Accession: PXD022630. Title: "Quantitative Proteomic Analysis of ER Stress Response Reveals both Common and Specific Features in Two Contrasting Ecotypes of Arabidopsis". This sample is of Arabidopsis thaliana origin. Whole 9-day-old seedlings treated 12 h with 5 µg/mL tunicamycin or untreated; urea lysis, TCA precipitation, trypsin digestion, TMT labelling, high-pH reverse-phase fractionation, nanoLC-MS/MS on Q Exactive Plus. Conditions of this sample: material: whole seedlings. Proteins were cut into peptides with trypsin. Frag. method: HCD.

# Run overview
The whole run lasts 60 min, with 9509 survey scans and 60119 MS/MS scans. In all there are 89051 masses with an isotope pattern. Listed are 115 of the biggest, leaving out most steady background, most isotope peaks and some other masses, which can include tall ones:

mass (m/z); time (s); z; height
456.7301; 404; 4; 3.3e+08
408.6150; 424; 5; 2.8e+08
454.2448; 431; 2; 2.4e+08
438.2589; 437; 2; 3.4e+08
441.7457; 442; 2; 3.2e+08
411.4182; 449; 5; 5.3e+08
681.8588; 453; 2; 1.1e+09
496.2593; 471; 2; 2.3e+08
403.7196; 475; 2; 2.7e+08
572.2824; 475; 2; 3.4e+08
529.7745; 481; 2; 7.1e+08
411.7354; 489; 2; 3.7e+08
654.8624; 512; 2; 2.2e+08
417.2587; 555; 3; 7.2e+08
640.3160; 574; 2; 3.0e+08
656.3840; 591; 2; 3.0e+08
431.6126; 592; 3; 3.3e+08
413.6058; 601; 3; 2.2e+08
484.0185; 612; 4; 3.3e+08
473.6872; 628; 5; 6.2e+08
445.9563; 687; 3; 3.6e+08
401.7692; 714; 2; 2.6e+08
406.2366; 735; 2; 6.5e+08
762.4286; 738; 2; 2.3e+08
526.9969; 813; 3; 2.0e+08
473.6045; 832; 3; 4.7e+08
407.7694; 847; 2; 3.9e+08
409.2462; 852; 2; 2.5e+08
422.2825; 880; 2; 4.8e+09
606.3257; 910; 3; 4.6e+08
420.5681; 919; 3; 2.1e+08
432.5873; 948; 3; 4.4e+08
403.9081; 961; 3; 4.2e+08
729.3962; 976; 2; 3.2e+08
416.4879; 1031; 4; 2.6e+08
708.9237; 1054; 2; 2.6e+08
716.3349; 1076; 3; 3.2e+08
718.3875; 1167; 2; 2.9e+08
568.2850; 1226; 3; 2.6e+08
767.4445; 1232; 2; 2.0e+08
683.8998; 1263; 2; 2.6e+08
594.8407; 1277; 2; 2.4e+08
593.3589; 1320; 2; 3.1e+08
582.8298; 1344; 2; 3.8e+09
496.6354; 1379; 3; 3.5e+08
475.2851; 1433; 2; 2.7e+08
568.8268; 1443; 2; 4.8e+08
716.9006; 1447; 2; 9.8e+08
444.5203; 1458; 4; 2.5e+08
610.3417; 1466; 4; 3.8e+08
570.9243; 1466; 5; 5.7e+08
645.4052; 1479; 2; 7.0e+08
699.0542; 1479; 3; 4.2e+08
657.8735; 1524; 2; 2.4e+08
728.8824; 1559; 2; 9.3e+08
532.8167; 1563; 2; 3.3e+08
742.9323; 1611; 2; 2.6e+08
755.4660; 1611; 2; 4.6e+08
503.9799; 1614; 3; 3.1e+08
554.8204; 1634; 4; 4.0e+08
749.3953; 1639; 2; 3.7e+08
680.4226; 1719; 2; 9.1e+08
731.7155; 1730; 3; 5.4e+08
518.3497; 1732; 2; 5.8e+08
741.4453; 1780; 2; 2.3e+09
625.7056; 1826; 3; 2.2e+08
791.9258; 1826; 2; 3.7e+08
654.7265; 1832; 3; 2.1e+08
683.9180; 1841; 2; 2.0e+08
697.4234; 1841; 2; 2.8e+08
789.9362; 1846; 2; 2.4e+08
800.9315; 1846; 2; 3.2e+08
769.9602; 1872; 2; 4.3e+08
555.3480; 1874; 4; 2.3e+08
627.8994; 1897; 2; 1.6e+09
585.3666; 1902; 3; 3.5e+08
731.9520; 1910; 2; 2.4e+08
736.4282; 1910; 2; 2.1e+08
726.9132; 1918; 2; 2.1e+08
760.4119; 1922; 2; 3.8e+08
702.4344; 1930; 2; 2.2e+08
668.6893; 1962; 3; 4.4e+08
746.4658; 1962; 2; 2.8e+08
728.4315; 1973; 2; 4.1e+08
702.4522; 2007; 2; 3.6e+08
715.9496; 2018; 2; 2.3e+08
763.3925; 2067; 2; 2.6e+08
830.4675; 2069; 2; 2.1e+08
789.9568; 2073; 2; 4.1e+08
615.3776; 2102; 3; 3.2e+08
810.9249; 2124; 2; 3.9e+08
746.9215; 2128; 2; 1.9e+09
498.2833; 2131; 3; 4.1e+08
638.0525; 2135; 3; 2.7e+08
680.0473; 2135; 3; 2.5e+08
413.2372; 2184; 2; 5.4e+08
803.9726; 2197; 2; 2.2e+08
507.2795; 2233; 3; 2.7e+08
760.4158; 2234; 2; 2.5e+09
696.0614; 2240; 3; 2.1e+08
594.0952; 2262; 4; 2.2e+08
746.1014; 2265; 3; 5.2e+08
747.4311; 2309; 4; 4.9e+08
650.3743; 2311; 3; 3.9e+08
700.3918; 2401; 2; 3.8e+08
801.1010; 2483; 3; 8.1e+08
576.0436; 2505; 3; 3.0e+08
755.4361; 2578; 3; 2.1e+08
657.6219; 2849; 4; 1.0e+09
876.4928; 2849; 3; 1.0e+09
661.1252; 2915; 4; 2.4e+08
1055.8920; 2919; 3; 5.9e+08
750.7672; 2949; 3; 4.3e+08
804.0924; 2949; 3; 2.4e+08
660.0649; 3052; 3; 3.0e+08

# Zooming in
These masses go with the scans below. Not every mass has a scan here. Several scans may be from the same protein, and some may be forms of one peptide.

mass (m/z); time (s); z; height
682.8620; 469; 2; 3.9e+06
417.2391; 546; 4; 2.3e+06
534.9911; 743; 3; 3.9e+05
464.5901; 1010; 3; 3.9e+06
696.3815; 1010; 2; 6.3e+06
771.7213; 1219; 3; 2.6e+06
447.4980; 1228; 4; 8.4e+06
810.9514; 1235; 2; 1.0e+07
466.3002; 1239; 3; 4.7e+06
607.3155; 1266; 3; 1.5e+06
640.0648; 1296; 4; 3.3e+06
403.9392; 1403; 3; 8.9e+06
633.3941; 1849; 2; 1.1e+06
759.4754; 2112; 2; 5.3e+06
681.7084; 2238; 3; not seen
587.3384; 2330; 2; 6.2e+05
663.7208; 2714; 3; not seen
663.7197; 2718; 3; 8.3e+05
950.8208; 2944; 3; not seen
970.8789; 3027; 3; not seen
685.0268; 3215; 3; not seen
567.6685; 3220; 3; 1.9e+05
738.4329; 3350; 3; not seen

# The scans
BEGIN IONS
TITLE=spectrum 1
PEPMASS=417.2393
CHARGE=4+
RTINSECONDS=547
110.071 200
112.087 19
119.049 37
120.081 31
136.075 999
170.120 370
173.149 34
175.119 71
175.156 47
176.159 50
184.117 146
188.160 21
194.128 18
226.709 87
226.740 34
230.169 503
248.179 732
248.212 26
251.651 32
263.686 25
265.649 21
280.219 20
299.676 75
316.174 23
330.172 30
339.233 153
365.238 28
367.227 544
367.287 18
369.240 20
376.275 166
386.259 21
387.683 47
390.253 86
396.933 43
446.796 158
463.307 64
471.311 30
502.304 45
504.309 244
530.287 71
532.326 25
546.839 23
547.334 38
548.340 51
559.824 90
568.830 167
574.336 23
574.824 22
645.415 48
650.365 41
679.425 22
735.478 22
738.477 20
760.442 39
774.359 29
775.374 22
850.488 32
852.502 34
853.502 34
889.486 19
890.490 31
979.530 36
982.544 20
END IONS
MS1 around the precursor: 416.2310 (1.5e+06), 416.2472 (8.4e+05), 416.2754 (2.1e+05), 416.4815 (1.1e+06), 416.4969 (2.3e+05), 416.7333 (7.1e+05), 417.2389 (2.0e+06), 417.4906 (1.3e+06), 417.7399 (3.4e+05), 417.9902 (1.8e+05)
Top hit: not identified

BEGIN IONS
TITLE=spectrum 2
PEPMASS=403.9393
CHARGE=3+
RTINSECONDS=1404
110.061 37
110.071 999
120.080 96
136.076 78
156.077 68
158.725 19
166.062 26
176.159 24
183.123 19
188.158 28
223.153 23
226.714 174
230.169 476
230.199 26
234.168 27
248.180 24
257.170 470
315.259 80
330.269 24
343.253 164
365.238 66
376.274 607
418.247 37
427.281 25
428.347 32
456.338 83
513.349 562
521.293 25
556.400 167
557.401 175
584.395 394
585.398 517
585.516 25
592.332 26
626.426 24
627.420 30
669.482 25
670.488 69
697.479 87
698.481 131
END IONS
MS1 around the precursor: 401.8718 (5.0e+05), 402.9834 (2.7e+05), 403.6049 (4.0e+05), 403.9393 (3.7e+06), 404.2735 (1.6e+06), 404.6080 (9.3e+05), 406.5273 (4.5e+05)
Top hit: (+229.16)-LLGALHK(+229.16)
Estimated confidence: 99%
Peak labels: Imm-H 110.071; whole tag 230.169; y2(2+) 257.170; a1 315.259; b1 343.253; y1 376.274; a2 428.347; b2 456.338; a4 556.400; b4 584.395; a5 669.482; b5 697.479

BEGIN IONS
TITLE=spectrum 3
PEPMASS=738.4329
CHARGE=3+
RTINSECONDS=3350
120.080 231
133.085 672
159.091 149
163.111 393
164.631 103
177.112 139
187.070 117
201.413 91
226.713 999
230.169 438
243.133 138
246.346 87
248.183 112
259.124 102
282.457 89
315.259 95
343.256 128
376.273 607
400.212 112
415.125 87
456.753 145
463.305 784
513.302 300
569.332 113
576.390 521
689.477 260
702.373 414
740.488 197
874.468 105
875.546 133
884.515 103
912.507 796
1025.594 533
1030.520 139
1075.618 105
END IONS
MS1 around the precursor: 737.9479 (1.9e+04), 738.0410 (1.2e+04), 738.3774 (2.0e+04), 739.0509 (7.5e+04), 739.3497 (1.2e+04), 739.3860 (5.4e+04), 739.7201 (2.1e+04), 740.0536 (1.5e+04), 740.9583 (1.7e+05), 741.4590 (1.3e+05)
Top hit: (+229.16)-WQGTPLLLEAGELISK(+229.16)
Estimated confidence: 99%
Peak labels: Imm-W 159.091; internal GE 187.070; whole tag 230.169; internal LE 243.133; y1 376.273; y2 463.305; y3 576.390; y4 689.477; b4 702.373; y6 875.546; a6 884.515; b6 912.507; b7 1025.594; y8 1075.618

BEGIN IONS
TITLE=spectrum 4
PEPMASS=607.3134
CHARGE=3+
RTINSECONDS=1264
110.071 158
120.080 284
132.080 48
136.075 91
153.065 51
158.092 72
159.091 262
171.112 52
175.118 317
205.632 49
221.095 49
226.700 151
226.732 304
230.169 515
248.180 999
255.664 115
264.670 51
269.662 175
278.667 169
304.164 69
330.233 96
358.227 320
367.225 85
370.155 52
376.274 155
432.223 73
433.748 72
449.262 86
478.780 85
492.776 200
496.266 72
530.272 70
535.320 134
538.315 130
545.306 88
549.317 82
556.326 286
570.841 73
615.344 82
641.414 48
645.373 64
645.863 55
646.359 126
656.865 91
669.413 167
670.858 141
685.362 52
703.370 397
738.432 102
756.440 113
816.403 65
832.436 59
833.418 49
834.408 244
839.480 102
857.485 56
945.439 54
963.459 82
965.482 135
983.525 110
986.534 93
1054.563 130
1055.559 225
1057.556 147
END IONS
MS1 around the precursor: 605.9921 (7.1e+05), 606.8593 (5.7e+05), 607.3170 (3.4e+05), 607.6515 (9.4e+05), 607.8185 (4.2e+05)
Top hit: (+229.16)-QPTLSTEMGTLQER
Estimated confidence: 99%
Peak labels: y1-17 158.092; y1 175.118; whole tag 230.169; y2 304.164; a1 330.233; b1 358.227; y3 432.223; b3-18 538.315; y4 545.306; b3 556.326; a4 641.414; y5 646.359; b4 669.413; y6-18 685.362; y6 703.370; b5-18 738.432; b5 756.440; y7-18 816.403; y7 834.408; b6-18 839.480; b6 857.485; y8-18 945.439; y8 963.459; b7 986.534

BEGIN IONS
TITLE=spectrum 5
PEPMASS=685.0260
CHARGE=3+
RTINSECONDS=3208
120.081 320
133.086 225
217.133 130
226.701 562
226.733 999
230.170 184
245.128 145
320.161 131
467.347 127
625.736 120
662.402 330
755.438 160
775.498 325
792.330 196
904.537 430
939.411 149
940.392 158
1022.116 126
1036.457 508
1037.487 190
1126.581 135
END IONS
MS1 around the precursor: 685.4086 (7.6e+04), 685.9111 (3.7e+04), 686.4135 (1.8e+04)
Top hit: (+229.16)-LATFLELPFTEEEER
Estimated confidence: 90%
Peak labels: Imm-F 120.081; whole tag 230.170; internal ATF 320.161; b4 662.402; b5 775.498; y6 792.330; b6 904.537; y7 939.411; y8 1036.457

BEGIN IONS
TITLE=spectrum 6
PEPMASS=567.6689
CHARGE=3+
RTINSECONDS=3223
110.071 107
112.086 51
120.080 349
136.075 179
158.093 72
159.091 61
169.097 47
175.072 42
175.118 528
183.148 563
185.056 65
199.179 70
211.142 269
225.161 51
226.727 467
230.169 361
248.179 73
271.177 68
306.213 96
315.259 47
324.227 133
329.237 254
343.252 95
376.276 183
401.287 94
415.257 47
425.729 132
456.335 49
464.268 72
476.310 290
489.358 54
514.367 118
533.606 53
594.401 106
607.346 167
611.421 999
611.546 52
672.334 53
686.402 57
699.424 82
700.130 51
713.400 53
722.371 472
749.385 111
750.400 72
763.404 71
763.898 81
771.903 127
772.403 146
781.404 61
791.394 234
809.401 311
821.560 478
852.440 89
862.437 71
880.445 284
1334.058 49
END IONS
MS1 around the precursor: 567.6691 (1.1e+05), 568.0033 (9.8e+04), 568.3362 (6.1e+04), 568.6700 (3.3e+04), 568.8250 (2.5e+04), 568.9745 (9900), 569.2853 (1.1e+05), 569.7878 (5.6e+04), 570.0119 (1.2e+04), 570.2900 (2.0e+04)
Top hit: (+229.16)-VFMDSAPIPLLLR
Estimated confidence: 99%
Peak labels: Imm-R-17 112.086; Imm-F 120.080; y1-17 158.093; internal AP 169.097; y1 175.118; internal PI-28 183.148; internal PI 211.142; whole tag 230.169; y2-17 271.177; y5(2+) 306.213; internal IPL 324.227; b1 329.237; y3 401.287; b2 476.310; y4 514.367; y5-17 594.401; b3 607.346; y5 611.421; b4 722.371; a5 781.404; b5-18 791.394; b5 809.401; y7 821.560; a6 852.440; b6-18 862.437; b6 880.445

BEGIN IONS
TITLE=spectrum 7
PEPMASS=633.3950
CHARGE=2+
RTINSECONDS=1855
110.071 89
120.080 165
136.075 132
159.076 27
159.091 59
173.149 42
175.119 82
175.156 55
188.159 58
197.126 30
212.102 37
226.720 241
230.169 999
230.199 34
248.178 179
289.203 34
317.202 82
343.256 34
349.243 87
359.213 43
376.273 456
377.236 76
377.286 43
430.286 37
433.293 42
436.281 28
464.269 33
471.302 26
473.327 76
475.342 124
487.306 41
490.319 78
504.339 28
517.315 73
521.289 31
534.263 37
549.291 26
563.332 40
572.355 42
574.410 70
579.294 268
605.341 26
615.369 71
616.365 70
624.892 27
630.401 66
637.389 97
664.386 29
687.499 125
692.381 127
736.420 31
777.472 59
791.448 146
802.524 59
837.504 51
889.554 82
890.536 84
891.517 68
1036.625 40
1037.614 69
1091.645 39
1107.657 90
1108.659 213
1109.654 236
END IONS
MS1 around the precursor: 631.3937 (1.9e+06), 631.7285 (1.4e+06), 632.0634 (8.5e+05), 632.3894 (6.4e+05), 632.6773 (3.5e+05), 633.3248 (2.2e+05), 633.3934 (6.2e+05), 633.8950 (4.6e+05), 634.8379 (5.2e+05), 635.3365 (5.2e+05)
Top hit: (+229.16)-FSDLVVK(+229.16)
Estimated confidence: 99%
Peak labels: Imm-F 120.080; whole tag 230.169; a1 349.243; y1 376.273; b1 377.236; a2 436.281; b2 464.269; y2 475.342; y3 574.410; b3 579.294; parent-17(2+) 624.892; a4 664.386; y4 687.499; b4 692.381; b5 791.448; y5 802.524; y6 889.554

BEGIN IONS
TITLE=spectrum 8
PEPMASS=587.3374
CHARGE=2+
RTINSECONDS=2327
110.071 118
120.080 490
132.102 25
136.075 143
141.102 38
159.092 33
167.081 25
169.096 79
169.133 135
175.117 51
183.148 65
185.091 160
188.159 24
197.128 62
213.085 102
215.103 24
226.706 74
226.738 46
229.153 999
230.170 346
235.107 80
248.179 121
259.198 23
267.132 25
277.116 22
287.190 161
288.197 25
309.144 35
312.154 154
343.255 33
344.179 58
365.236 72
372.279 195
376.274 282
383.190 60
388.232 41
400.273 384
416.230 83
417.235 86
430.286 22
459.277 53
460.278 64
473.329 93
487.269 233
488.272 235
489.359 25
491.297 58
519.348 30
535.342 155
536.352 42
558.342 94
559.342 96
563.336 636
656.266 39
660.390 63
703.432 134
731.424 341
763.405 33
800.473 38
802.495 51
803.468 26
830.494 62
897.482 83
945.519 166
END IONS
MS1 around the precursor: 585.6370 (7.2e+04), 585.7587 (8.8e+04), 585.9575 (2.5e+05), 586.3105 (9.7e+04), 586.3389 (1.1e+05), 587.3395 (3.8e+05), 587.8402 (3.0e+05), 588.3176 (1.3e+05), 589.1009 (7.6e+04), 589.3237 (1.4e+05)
Top hit: (+229.16)-GIYPAVDPL
Estimated confidence: 99%
Peak labels: y1 132.102; Imm-Y 136.075; internal PA-28 141.102; internal PA 169.096; internal DP-28 185.091; internal DP 213.085; internal VD 215.103; y2 229.153; whole tag 230.170; a1 259.198; b1 287.190; b1 13C 288.197; internal VDP 312.154; y3 344.179; a2 372.279; internal PAVD 383.190; b2 400.273; a3 535.342; a3 13C 536.352; b3 563.336; b4 660.390; a5 703.432; b5 731.424; a6 802.495; b6 830.494; b7 945.519

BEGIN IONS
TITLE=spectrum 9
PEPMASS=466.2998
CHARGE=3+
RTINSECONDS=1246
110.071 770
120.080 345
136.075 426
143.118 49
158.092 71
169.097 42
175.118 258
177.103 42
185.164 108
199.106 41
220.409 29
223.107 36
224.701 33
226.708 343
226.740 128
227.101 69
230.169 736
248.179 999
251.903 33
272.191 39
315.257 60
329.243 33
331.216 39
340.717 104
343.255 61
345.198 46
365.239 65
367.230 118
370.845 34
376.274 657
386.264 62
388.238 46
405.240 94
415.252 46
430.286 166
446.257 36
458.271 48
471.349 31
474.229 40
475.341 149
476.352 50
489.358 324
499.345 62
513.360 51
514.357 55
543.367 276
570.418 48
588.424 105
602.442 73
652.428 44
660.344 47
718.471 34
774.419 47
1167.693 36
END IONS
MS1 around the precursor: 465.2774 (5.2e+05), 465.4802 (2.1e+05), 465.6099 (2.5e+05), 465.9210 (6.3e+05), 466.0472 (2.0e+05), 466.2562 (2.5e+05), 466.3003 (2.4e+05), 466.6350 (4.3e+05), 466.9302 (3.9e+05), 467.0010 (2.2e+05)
Top hit: (+229.16)-TVLHELVK(+229.16)
Estimated confidence: 99%
Peak labels: Imm-H 110.071; whole tag 230.169; b1 331.216; b4(2+) 340.717; y1 376.274; b5(2+) 405.240; b2 430.286; y2 475.341; y2 13C 476.352; b3 543.367; y3-18 570.418; y3 588.424

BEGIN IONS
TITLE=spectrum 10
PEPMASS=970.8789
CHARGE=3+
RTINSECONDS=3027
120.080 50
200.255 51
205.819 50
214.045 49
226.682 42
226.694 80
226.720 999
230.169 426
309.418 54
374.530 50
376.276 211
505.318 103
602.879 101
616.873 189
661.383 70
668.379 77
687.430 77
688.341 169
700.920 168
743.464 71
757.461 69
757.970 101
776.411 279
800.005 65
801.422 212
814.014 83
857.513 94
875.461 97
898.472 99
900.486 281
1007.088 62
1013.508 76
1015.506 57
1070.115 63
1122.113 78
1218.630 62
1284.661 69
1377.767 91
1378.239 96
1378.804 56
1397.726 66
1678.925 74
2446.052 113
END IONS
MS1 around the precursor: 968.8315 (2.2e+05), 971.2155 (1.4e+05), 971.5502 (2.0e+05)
Top hit: (+229.16)-GFLNDVK(+229.16)PALLSALDTEYEK(+229.16)
Estimated confidence: 99%
Peak labels: Imm-F 120.080; whole tag 230.169; y1 376.276; y2 505.318; b7(2+) 616.873; b4 661.383; y3 668.379; b9(2+) 700.920; b10(2+) 757.461; b10(2+) 13C 757.970; b5 776.411; b11(2+) 814.014; b12(2+) 857.513; b6 875.461; y5 898.472; b15(2+) 1007.088; y6 1013.508; b17(2+) 1122.113; y9 1284.661; y10 1397.726; y13 1678.925

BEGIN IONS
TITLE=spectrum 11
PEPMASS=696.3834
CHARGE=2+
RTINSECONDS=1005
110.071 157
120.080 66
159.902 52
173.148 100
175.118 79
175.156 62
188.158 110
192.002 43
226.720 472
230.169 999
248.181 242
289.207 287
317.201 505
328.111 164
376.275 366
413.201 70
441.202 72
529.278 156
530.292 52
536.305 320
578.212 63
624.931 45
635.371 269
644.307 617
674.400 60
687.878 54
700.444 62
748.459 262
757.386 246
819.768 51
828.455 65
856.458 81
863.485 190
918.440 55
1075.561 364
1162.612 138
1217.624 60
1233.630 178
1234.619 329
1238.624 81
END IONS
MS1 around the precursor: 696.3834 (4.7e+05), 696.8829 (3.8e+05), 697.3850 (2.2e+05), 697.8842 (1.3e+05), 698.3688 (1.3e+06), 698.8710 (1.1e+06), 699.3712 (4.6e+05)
Top hit: (+229.16)-SPDDIVC(+57.02)K(+229.16)
Estimated confidence: 99%
Peak labels: whole tag 230.169; a1 289.207; b1 317.201; internal PDD 328.111; y1 376.275; internal PDDI 441.202; b3 529.278; y2 536.305; y3 635.371; b4 644.307; y4 748.459; b5 757.386; a6 828.455; b6 856.458; y5 863.485; y7 1075.561

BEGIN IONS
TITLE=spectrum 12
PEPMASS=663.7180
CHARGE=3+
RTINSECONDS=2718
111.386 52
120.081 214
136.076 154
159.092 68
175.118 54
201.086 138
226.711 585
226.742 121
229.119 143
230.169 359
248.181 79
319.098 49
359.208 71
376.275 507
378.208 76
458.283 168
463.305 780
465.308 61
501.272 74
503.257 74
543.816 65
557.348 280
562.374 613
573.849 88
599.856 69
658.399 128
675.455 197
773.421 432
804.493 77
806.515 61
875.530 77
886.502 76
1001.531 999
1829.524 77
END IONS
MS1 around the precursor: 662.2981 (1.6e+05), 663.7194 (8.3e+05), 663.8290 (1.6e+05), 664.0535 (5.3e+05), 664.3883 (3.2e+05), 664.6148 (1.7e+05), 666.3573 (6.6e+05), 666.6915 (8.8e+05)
Top hit: (+229.16)-EVVTDLDIAEIVSK(+229.16)
Estimated confidence: 99%
Peak labels: internal AE 201.086; internal DL 229.119; whole tag 230.169; b1 359.208; y1 376.275; b2 458.283; y2 463.305; y8-17(2+) 543.816; b3 557.348; y3 562.374; y9-18(2+) 599.856; b4 658.399; y4 675.455; b5 773.421; y5 804.493; y6 875.530; b6 886.502; b7 1001.531

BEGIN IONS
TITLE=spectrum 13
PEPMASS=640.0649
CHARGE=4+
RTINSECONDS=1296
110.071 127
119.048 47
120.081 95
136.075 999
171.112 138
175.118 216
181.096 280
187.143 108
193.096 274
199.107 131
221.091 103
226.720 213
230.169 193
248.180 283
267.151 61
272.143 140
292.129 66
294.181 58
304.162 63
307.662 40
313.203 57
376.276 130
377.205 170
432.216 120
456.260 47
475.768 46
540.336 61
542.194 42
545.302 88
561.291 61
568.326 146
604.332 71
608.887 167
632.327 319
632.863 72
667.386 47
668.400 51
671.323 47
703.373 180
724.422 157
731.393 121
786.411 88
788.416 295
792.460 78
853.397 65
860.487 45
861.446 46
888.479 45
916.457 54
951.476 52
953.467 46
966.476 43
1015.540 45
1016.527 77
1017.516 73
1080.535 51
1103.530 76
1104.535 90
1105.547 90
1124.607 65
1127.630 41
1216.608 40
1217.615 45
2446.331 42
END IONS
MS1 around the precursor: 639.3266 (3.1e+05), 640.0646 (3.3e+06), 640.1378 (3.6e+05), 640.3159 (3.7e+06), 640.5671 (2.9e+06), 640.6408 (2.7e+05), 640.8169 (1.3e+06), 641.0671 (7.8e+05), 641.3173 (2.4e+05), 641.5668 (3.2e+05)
Relative to scan 4, this peptide measures about 737.31 Da heavier. Recurring here: that scan's y1, y2, y3, y4 and y6.
Top hit: (+229.16)-M(+15.99)PSAVGYQPTLSTEM(+15.99)GTLQER
Estimated confidence: 99%
Peak labels: Imm-Y 136.075; y1 175.118; whole tag 230.169; y2 304.162; b1 377.205; y3 432.216; y4 545.302; b3 561.291; b4-64 568.326; a4 604.332; b4 632.327; y6 703.373; b6-64 724.422; b5 731.393; y7-64 786.411; b6 788.416; b7 951.476; b8-64 1015.540; y10-64 1103.530; y10-64 13C 1104.535; y10-64 13C2 1105.547; y11-64 1216.608; y11-64 13C 1217.615

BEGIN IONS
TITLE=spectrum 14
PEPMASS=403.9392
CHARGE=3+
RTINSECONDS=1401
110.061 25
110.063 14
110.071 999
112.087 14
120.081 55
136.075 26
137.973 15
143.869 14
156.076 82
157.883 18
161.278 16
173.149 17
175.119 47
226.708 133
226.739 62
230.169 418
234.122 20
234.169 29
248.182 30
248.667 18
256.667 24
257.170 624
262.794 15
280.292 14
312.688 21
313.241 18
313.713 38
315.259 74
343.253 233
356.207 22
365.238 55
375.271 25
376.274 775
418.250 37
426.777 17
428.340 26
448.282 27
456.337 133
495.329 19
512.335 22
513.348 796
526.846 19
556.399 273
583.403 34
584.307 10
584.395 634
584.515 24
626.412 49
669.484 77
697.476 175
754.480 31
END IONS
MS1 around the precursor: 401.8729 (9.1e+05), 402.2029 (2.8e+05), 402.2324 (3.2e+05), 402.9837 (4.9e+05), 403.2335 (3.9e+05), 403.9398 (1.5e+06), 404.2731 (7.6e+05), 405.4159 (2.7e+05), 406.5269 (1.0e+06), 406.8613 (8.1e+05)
The same precursor as scan 2 and at about the same time. Recurring here: that scan's b1, b2, b4, b5, y1 and y2(2+).
Top hit: (+229.16)-LLGALHK(+229.16)
Estimated confidence: 99%
Peak labels: Imm-H 110.071; whole tag 230.169; y2(2+) 257.170; y3(2+) 313.713; a1 315.259; b1 343.253; y1 376.274; a2 428.340; b2 456.337; y2-18 495.329; a4 556.399; b4 584.395; y3 626.412; a5 669.484; b5 697.476; y5 754.480

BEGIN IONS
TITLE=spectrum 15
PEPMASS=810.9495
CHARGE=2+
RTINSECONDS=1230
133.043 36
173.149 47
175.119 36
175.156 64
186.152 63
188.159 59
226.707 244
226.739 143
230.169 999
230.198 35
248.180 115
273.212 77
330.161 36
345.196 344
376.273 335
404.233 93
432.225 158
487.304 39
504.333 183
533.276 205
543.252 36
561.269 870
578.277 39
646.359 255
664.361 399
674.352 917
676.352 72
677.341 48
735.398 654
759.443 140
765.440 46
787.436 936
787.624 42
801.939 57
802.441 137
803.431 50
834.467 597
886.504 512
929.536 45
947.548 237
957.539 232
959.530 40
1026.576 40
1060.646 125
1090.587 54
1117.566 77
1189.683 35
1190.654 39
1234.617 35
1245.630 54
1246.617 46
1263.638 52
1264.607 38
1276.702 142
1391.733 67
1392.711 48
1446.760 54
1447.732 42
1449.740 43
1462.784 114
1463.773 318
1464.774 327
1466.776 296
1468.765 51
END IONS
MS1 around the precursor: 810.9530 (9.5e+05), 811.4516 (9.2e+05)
Top hit: (+229.16)-DSELIVAC(+57.02)QK(+229.16)
Estimated confidence: 99%
Peak labels: Imm-C(cam) 133.043; whole tag 230.169; internal SEL 330.161; b1 345.196; y1 376.273; a2 404.233; b2 432.225; y2-17 487.304; y2 504.333; a3 533.276; b3-18 543.252; b3 561.269; y3-18 646.359; y3 664.361; b4 674.352; y4 735.398; a5 759.443; b5 787.436; parent-18(2+) 801.939; parent-17(2+) 802.441; y5 834.467; b6 886.504; a7 929.536; y6 947.548; b7 957.539; b8 1117.566; y8 1189.683; b9 1245.630; b9 13C 1246.617; y9 1276.702

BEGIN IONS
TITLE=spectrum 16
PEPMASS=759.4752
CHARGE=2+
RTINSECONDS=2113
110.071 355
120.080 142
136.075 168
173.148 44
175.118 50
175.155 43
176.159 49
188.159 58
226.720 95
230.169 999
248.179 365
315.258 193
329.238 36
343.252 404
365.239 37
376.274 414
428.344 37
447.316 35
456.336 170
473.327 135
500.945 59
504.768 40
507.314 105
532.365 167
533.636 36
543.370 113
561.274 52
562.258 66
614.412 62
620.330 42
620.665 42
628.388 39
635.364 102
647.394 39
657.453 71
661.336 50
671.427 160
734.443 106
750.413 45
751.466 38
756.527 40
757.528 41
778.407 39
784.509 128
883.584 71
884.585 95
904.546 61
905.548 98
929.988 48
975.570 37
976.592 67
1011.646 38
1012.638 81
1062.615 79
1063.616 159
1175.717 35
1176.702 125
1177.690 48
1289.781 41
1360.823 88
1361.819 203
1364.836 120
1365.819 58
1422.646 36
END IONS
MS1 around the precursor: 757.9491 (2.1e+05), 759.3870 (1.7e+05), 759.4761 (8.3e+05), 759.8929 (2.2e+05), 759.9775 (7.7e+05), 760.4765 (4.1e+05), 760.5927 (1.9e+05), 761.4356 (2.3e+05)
Top hit: (+229.16)-LISAGIVQMK(+229.16)
Estimated confidence: 99%
Peak labels: whole tag 230.169; a1 315.258; b1 343.252; y1 376.274; a2 428.344; b2 456.336; y2 507.314; b3 543.370; b4 614.412; y3 635.364; b5 671.427; y4 734.443; b6 784.509; b7 883.584; y6 904.546; y7 975.570; b8 1011.646; y8 1062.615

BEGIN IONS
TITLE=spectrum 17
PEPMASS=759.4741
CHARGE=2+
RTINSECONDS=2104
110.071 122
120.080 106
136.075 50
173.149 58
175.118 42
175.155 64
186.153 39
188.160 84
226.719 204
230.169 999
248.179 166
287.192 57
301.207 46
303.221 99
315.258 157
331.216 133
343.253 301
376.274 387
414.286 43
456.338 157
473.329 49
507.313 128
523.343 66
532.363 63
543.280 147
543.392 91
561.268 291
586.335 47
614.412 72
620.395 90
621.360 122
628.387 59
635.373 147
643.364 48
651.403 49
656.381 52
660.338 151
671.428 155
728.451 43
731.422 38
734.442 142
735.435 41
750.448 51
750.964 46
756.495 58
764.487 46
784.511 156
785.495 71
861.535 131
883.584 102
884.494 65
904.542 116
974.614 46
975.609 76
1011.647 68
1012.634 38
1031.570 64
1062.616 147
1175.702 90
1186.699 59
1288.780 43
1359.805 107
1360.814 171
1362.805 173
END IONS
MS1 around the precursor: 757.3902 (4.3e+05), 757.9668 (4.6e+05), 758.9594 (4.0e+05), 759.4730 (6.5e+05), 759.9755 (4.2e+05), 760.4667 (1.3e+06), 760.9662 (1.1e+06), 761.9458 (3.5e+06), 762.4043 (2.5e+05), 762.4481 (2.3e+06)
The same precursor as scan 16 and at about the same time. The peaks in common include scan 16's b7, b8, y1, y2, y3, y4, y6 and y8.
Top hit: (+229.16)-LISAGIVQMK(+229.16)
Estimated confidence: 99%
Peak labels: whole tag 230.169; a1 315.258; b1 343.253; y1 376.274; b2 456.338; y2 507.313; b4 614.412; y3 635.373; b5 671.428; y4 734.442; y4 13C 735.435; parent-17(2+) 750.964; b6 784.511; b7 883.584; y6 904.542; b8 1011.647; b8 13C 1012.634; y8 1062.616; y9 1175.702

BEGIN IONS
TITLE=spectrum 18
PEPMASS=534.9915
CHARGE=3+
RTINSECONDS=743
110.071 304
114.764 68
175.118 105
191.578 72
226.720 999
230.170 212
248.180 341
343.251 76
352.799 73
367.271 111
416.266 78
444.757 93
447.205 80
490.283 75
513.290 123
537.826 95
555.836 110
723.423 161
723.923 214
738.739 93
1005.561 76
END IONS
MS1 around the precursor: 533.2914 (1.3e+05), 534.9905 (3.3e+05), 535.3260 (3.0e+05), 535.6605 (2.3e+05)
Top hit: unassigned

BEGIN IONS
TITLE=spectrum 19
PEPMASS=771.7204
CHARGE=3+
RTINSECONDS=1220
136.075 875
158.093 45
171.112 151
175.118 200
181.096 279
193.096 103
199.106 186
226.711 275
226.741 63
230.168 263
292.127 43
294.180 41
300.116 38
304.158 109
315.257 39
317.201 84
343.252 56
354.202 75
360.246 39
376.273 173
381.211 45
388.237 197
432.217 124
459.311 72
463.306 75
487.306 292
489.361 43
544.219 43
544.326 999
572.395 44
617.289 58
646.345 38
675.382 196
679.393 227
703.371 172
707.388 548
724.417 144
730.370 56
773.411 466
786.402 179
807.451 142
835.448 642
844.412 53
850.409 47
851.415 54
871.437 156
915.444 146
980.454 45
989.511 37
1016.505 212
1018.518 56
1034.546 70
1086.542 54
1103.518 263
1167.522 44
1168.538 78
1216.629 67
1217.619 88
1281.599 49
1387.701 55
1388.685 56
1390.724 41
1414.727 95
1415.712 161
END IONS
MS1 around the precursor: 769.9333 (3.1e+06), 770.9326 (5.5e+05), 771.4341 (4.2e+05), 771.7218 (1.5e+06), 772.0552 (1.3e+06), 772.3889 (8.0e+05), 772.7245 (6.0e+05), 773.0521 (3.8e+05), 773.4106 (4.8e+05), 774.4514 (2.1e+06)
Compared with scan 13, the neutral mass is about 244.09 Da lighter. Shared peaks include scan 13's y1, y2, y3 and y6. Shifted by that mass: that scan's b3 to 317.201 (b1 here), b4 to 388.237 (b2 here), b5 to 487.306 (b3 here), b6 to 544.326 (b4 here), b7 to 707.388 (b5 here).
Top hit: (+229.16)-SAVGYQPTLSTEM(+15.99)GTLQER
Estimated confidence: 99%
Peak labels: Imm-Y 136.075; y1-17 158.093; internal AV 171.112; y1 175.118; internal PT-18 181.096; internal PT 199.106; whole tag 230.168; internal YQ 292.127; y2 304.158; b1 317.201; a2 360.246; b2 388.237; y3 432.217; a3 459.311; b3 487.306; b4 544.326; y5 646.345; a5 679.393; y6 703.371; b5 707.388; y7-64 786.402; a6 807.451; b6 835.448; y7 850.409; y8-64 915.444; y9-64 1016.505; y10-64 1103.518; y10 1167.522; b10-17 1216.629; b10-17 13C 1217.619; y13-64 1414.727; y13-64 13C 1415.712

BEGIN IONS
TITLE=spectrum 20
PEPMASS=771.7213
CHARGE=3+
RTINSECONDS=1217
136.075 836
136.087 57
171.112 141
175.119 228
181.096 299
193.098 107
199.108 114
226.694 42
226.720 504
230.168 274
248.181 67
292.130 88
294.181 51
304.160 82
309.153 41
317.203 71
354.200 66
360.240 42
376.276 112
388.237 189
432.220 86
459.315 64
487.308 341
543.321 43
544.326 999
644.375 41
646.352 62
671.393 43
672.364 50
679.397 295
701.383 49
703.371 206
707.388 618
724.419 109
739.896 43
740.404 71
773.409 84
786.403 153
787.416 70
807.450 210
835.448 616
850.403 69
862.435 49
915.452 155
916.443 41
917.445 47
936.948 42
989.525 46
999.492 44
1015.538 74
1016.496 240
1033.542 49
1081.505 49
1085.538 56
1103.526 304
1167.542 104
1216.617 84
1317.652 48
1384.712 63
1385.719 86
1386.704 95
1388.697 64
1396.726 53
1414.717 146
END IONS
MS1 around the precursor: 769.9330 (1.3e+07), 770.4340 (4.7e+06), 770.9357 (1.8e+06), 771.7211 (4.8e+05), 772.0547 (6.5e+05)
Same precursor as scan 19 and at about the same time. The peaks in common include that scan's b6, y1, y2, y3, y5, y6, y7 and y10.
Top hit: (+229.16)-SAVGYQPTLSTEM(+15.99)GTLQER
Estimated confidence: 99%
Peak labels: Imm-Y 136.075; internal AV 171.112; y1 175.119; internal PT-18 181.096; internal PT 199.108; whole tag 230.168; internal YQ 292.130; y2 304.160; b1 317.203; a2 360.240; b2 388.237; y3 432.220; a3 459.315; b3 487.308; b4 544.326; y5 646.352; a5 679.397; y6 703.371; b5 707.388; y7-64 786.403; y7-64 13C 787.416; a6 807.450; b6 835.448; y7 850.403; y8-64 915.452; y8-64 13C 916.443; y8-64 13C2 917.445; b8-18 1015.538; y9-64 1016.496; b8 1033.542; y10-64 1103.526; y10 1167.542; b10-17 1216.617; y12-64 1317.652; y13-64 1414.717

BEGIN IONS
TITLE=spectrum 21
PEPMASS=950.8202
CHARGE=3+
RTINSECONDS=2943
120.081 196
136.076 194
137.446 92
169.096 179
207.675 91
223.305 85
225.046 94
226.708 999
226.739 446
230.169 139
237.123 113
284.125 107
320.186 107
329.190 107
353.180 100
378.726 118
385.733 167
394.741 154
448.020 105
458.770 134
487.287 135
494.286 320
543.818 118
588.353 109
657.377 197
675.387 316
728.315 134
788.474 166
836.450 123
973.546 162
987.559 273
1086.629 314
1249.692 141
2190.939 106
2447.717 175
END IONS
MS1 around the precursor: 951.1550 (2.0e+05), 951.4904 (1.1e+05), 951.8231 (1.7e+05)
Top hit: (+229.16)-GSITSIQAVYVPADDLTDPAPATTFA
Estimated confidence: 90%
Peak labels: Imm-F 120.081; Imm-Y 136.076; whole tag 230.169; y2 237.123; internal PAD 284.125; b4 588.353; b5-18 657.377; b5 675.387; b6 788.474; b8 987.559; b9 1086.629; b10 1249.692

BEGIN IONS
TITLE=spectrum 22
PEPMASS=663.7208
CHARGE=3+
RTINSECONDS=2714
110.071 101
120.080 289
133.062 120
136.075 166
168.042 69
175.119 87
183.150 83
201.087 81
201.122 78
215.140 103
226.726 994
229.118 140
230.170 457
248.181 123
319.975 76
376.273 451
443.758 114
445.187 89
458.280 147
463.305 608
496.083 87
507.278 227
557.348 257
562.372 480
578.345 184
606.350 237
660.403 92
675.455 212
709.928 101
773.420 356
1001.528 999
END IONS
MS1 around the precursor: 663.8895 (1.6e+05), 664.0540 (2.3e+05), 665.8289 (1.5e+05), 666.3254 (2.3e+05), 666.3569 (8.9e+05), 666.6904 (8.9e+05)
Same precursor as scan 12 and at about the same time. The peaks in common include scan 12's b2, b3, b5, b7, y1, y2, y3 and y4.
Top hit: (+229.16)-EVVTDLDIAEIVSK(+229.16)
Estimated confidence: 99%
Peak labels: internal AE 201.087; internal VT 201.122; internal DL 229.118; whole tag 230.170; y1 376.273; internal TDLD 445.187; b2 458.280; y2 463.305; b3 557.348; y3 562.372; y4 675.455; b5 773.420; b7 1001.528

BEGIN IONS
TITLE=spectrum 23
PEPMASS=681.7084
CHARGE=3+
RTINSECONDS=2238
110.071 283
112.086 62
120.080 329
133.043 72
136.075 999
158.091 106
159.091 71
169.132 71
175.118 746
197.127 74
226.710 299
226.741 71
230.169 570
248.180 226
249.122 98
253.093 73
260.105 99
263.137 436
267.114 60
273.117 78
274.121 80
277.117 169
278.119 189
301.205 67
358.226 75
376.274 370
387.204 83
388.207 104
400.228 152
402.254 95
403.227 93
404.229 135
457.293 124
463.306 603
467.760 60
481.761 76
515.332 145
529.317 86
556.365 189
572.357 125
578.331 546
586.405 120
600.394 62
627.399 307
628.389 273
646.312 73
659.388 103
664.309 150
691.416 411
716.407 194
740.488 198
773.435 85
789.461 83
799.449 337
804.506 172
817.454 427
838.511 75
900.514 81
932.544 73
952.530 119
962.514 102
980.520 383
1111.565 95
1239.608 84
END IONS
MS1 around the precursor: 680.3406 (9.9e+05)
Top hit: none found

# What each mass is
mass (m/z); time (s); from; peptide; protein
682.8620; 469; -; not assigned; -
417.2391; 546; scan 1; not assigned; -
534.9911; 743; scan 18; not assigned; -
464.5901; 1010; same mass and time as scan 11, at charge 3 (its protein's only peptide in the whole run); (+229.16)-SPDDIVC(+57.02)K(+229.16); MLP329 (rests on one peptide)
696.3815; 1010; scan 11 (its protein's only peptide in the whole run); (+229.16)-SPDDIVC(+57.02)K(+229.16); MLP329 (rests on one peptide)
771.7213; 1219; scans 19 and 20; (+229.16)-SAVGYQPTLSTEM(+15.99)GTLQER; atpB
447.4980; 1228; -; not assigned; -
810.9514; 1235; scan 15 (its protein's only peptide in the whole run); (+229.16)-DSELIVAC(+57.02)QK(+229.16); STR11 (rests on one peptide)
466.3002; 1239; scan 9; (+229.16)-TVLHELVK(+229.16); MOR1
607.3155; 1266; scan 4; (+229.16)-QPTLSTEMGTLQER; atpB
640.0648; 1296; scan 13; (+229.16)-M(+15.99)PSAVGYQPTLSTEM(+15.99)GTLQER; atpB
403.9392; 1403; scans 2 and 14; (+229.16)-LLGALHK(+229.16); MOR1
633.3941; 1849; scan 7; (+229.16)-FSDLVVK(+229.16); MOR1
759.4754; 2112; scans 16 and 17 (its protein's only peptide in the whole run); (+229.16)-LISAGIVQMK(+229.16); HOP1 (rests on one peptide)
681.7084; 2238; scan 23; not assigned; -
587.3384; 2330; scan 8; (+229.16)-GIYPAVDPL; atpB (or a close relative)
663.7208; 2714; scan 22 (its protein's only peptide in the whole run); (+229.16)-EVVTDLDIAEIVSK(+229.16); CLPB4 (rests on one peptide)
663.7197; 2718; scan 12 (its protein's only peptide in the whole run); (+229.16)-EVVTDLDIAEIVSK(+229.16); CLPB4 (rests on one peptide)
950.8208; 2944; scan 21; (+229.16)-GSITSIQAVYVPADDLTDPAPATTFA; atpB
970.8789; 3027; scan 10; (+229.16)-GFLNDVK(+229.16)PALLSALDTEYEK(+229.16); MOR1
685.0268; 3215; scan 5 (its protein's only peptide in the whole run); (+229.16)-LATFLELPFTEEEER; SOT15 (rests on one peptide)
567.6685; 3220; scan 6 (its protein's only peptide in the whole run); (+229.16)-VFMDSAPIPLLLR; RBL10 (rests on one peptide)
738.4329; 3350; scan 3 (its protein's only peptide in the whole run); (+229.16)-WQGTPLLLEAGELISK(+229.16); UGGT (rests on one peptide)

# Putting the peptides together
- Scans 2, 7, 9, 10 and 14: 4 peptides of Protein MOR1 (MOR1, Q94FN2). These scans cover residues 783-789, 797-816, 1639-1645 and 1698-1705 of its 1978 residues.
- Scans 4, 8, 13, 19, 20 and 21: 5 peptides of ATP synthase subunit beta, chloroplastic (atpB, P19366). These scans cover residues 292-312, 319-344 and 360-368 of its 498 residues. 1 of the peptides could also come from a close relative.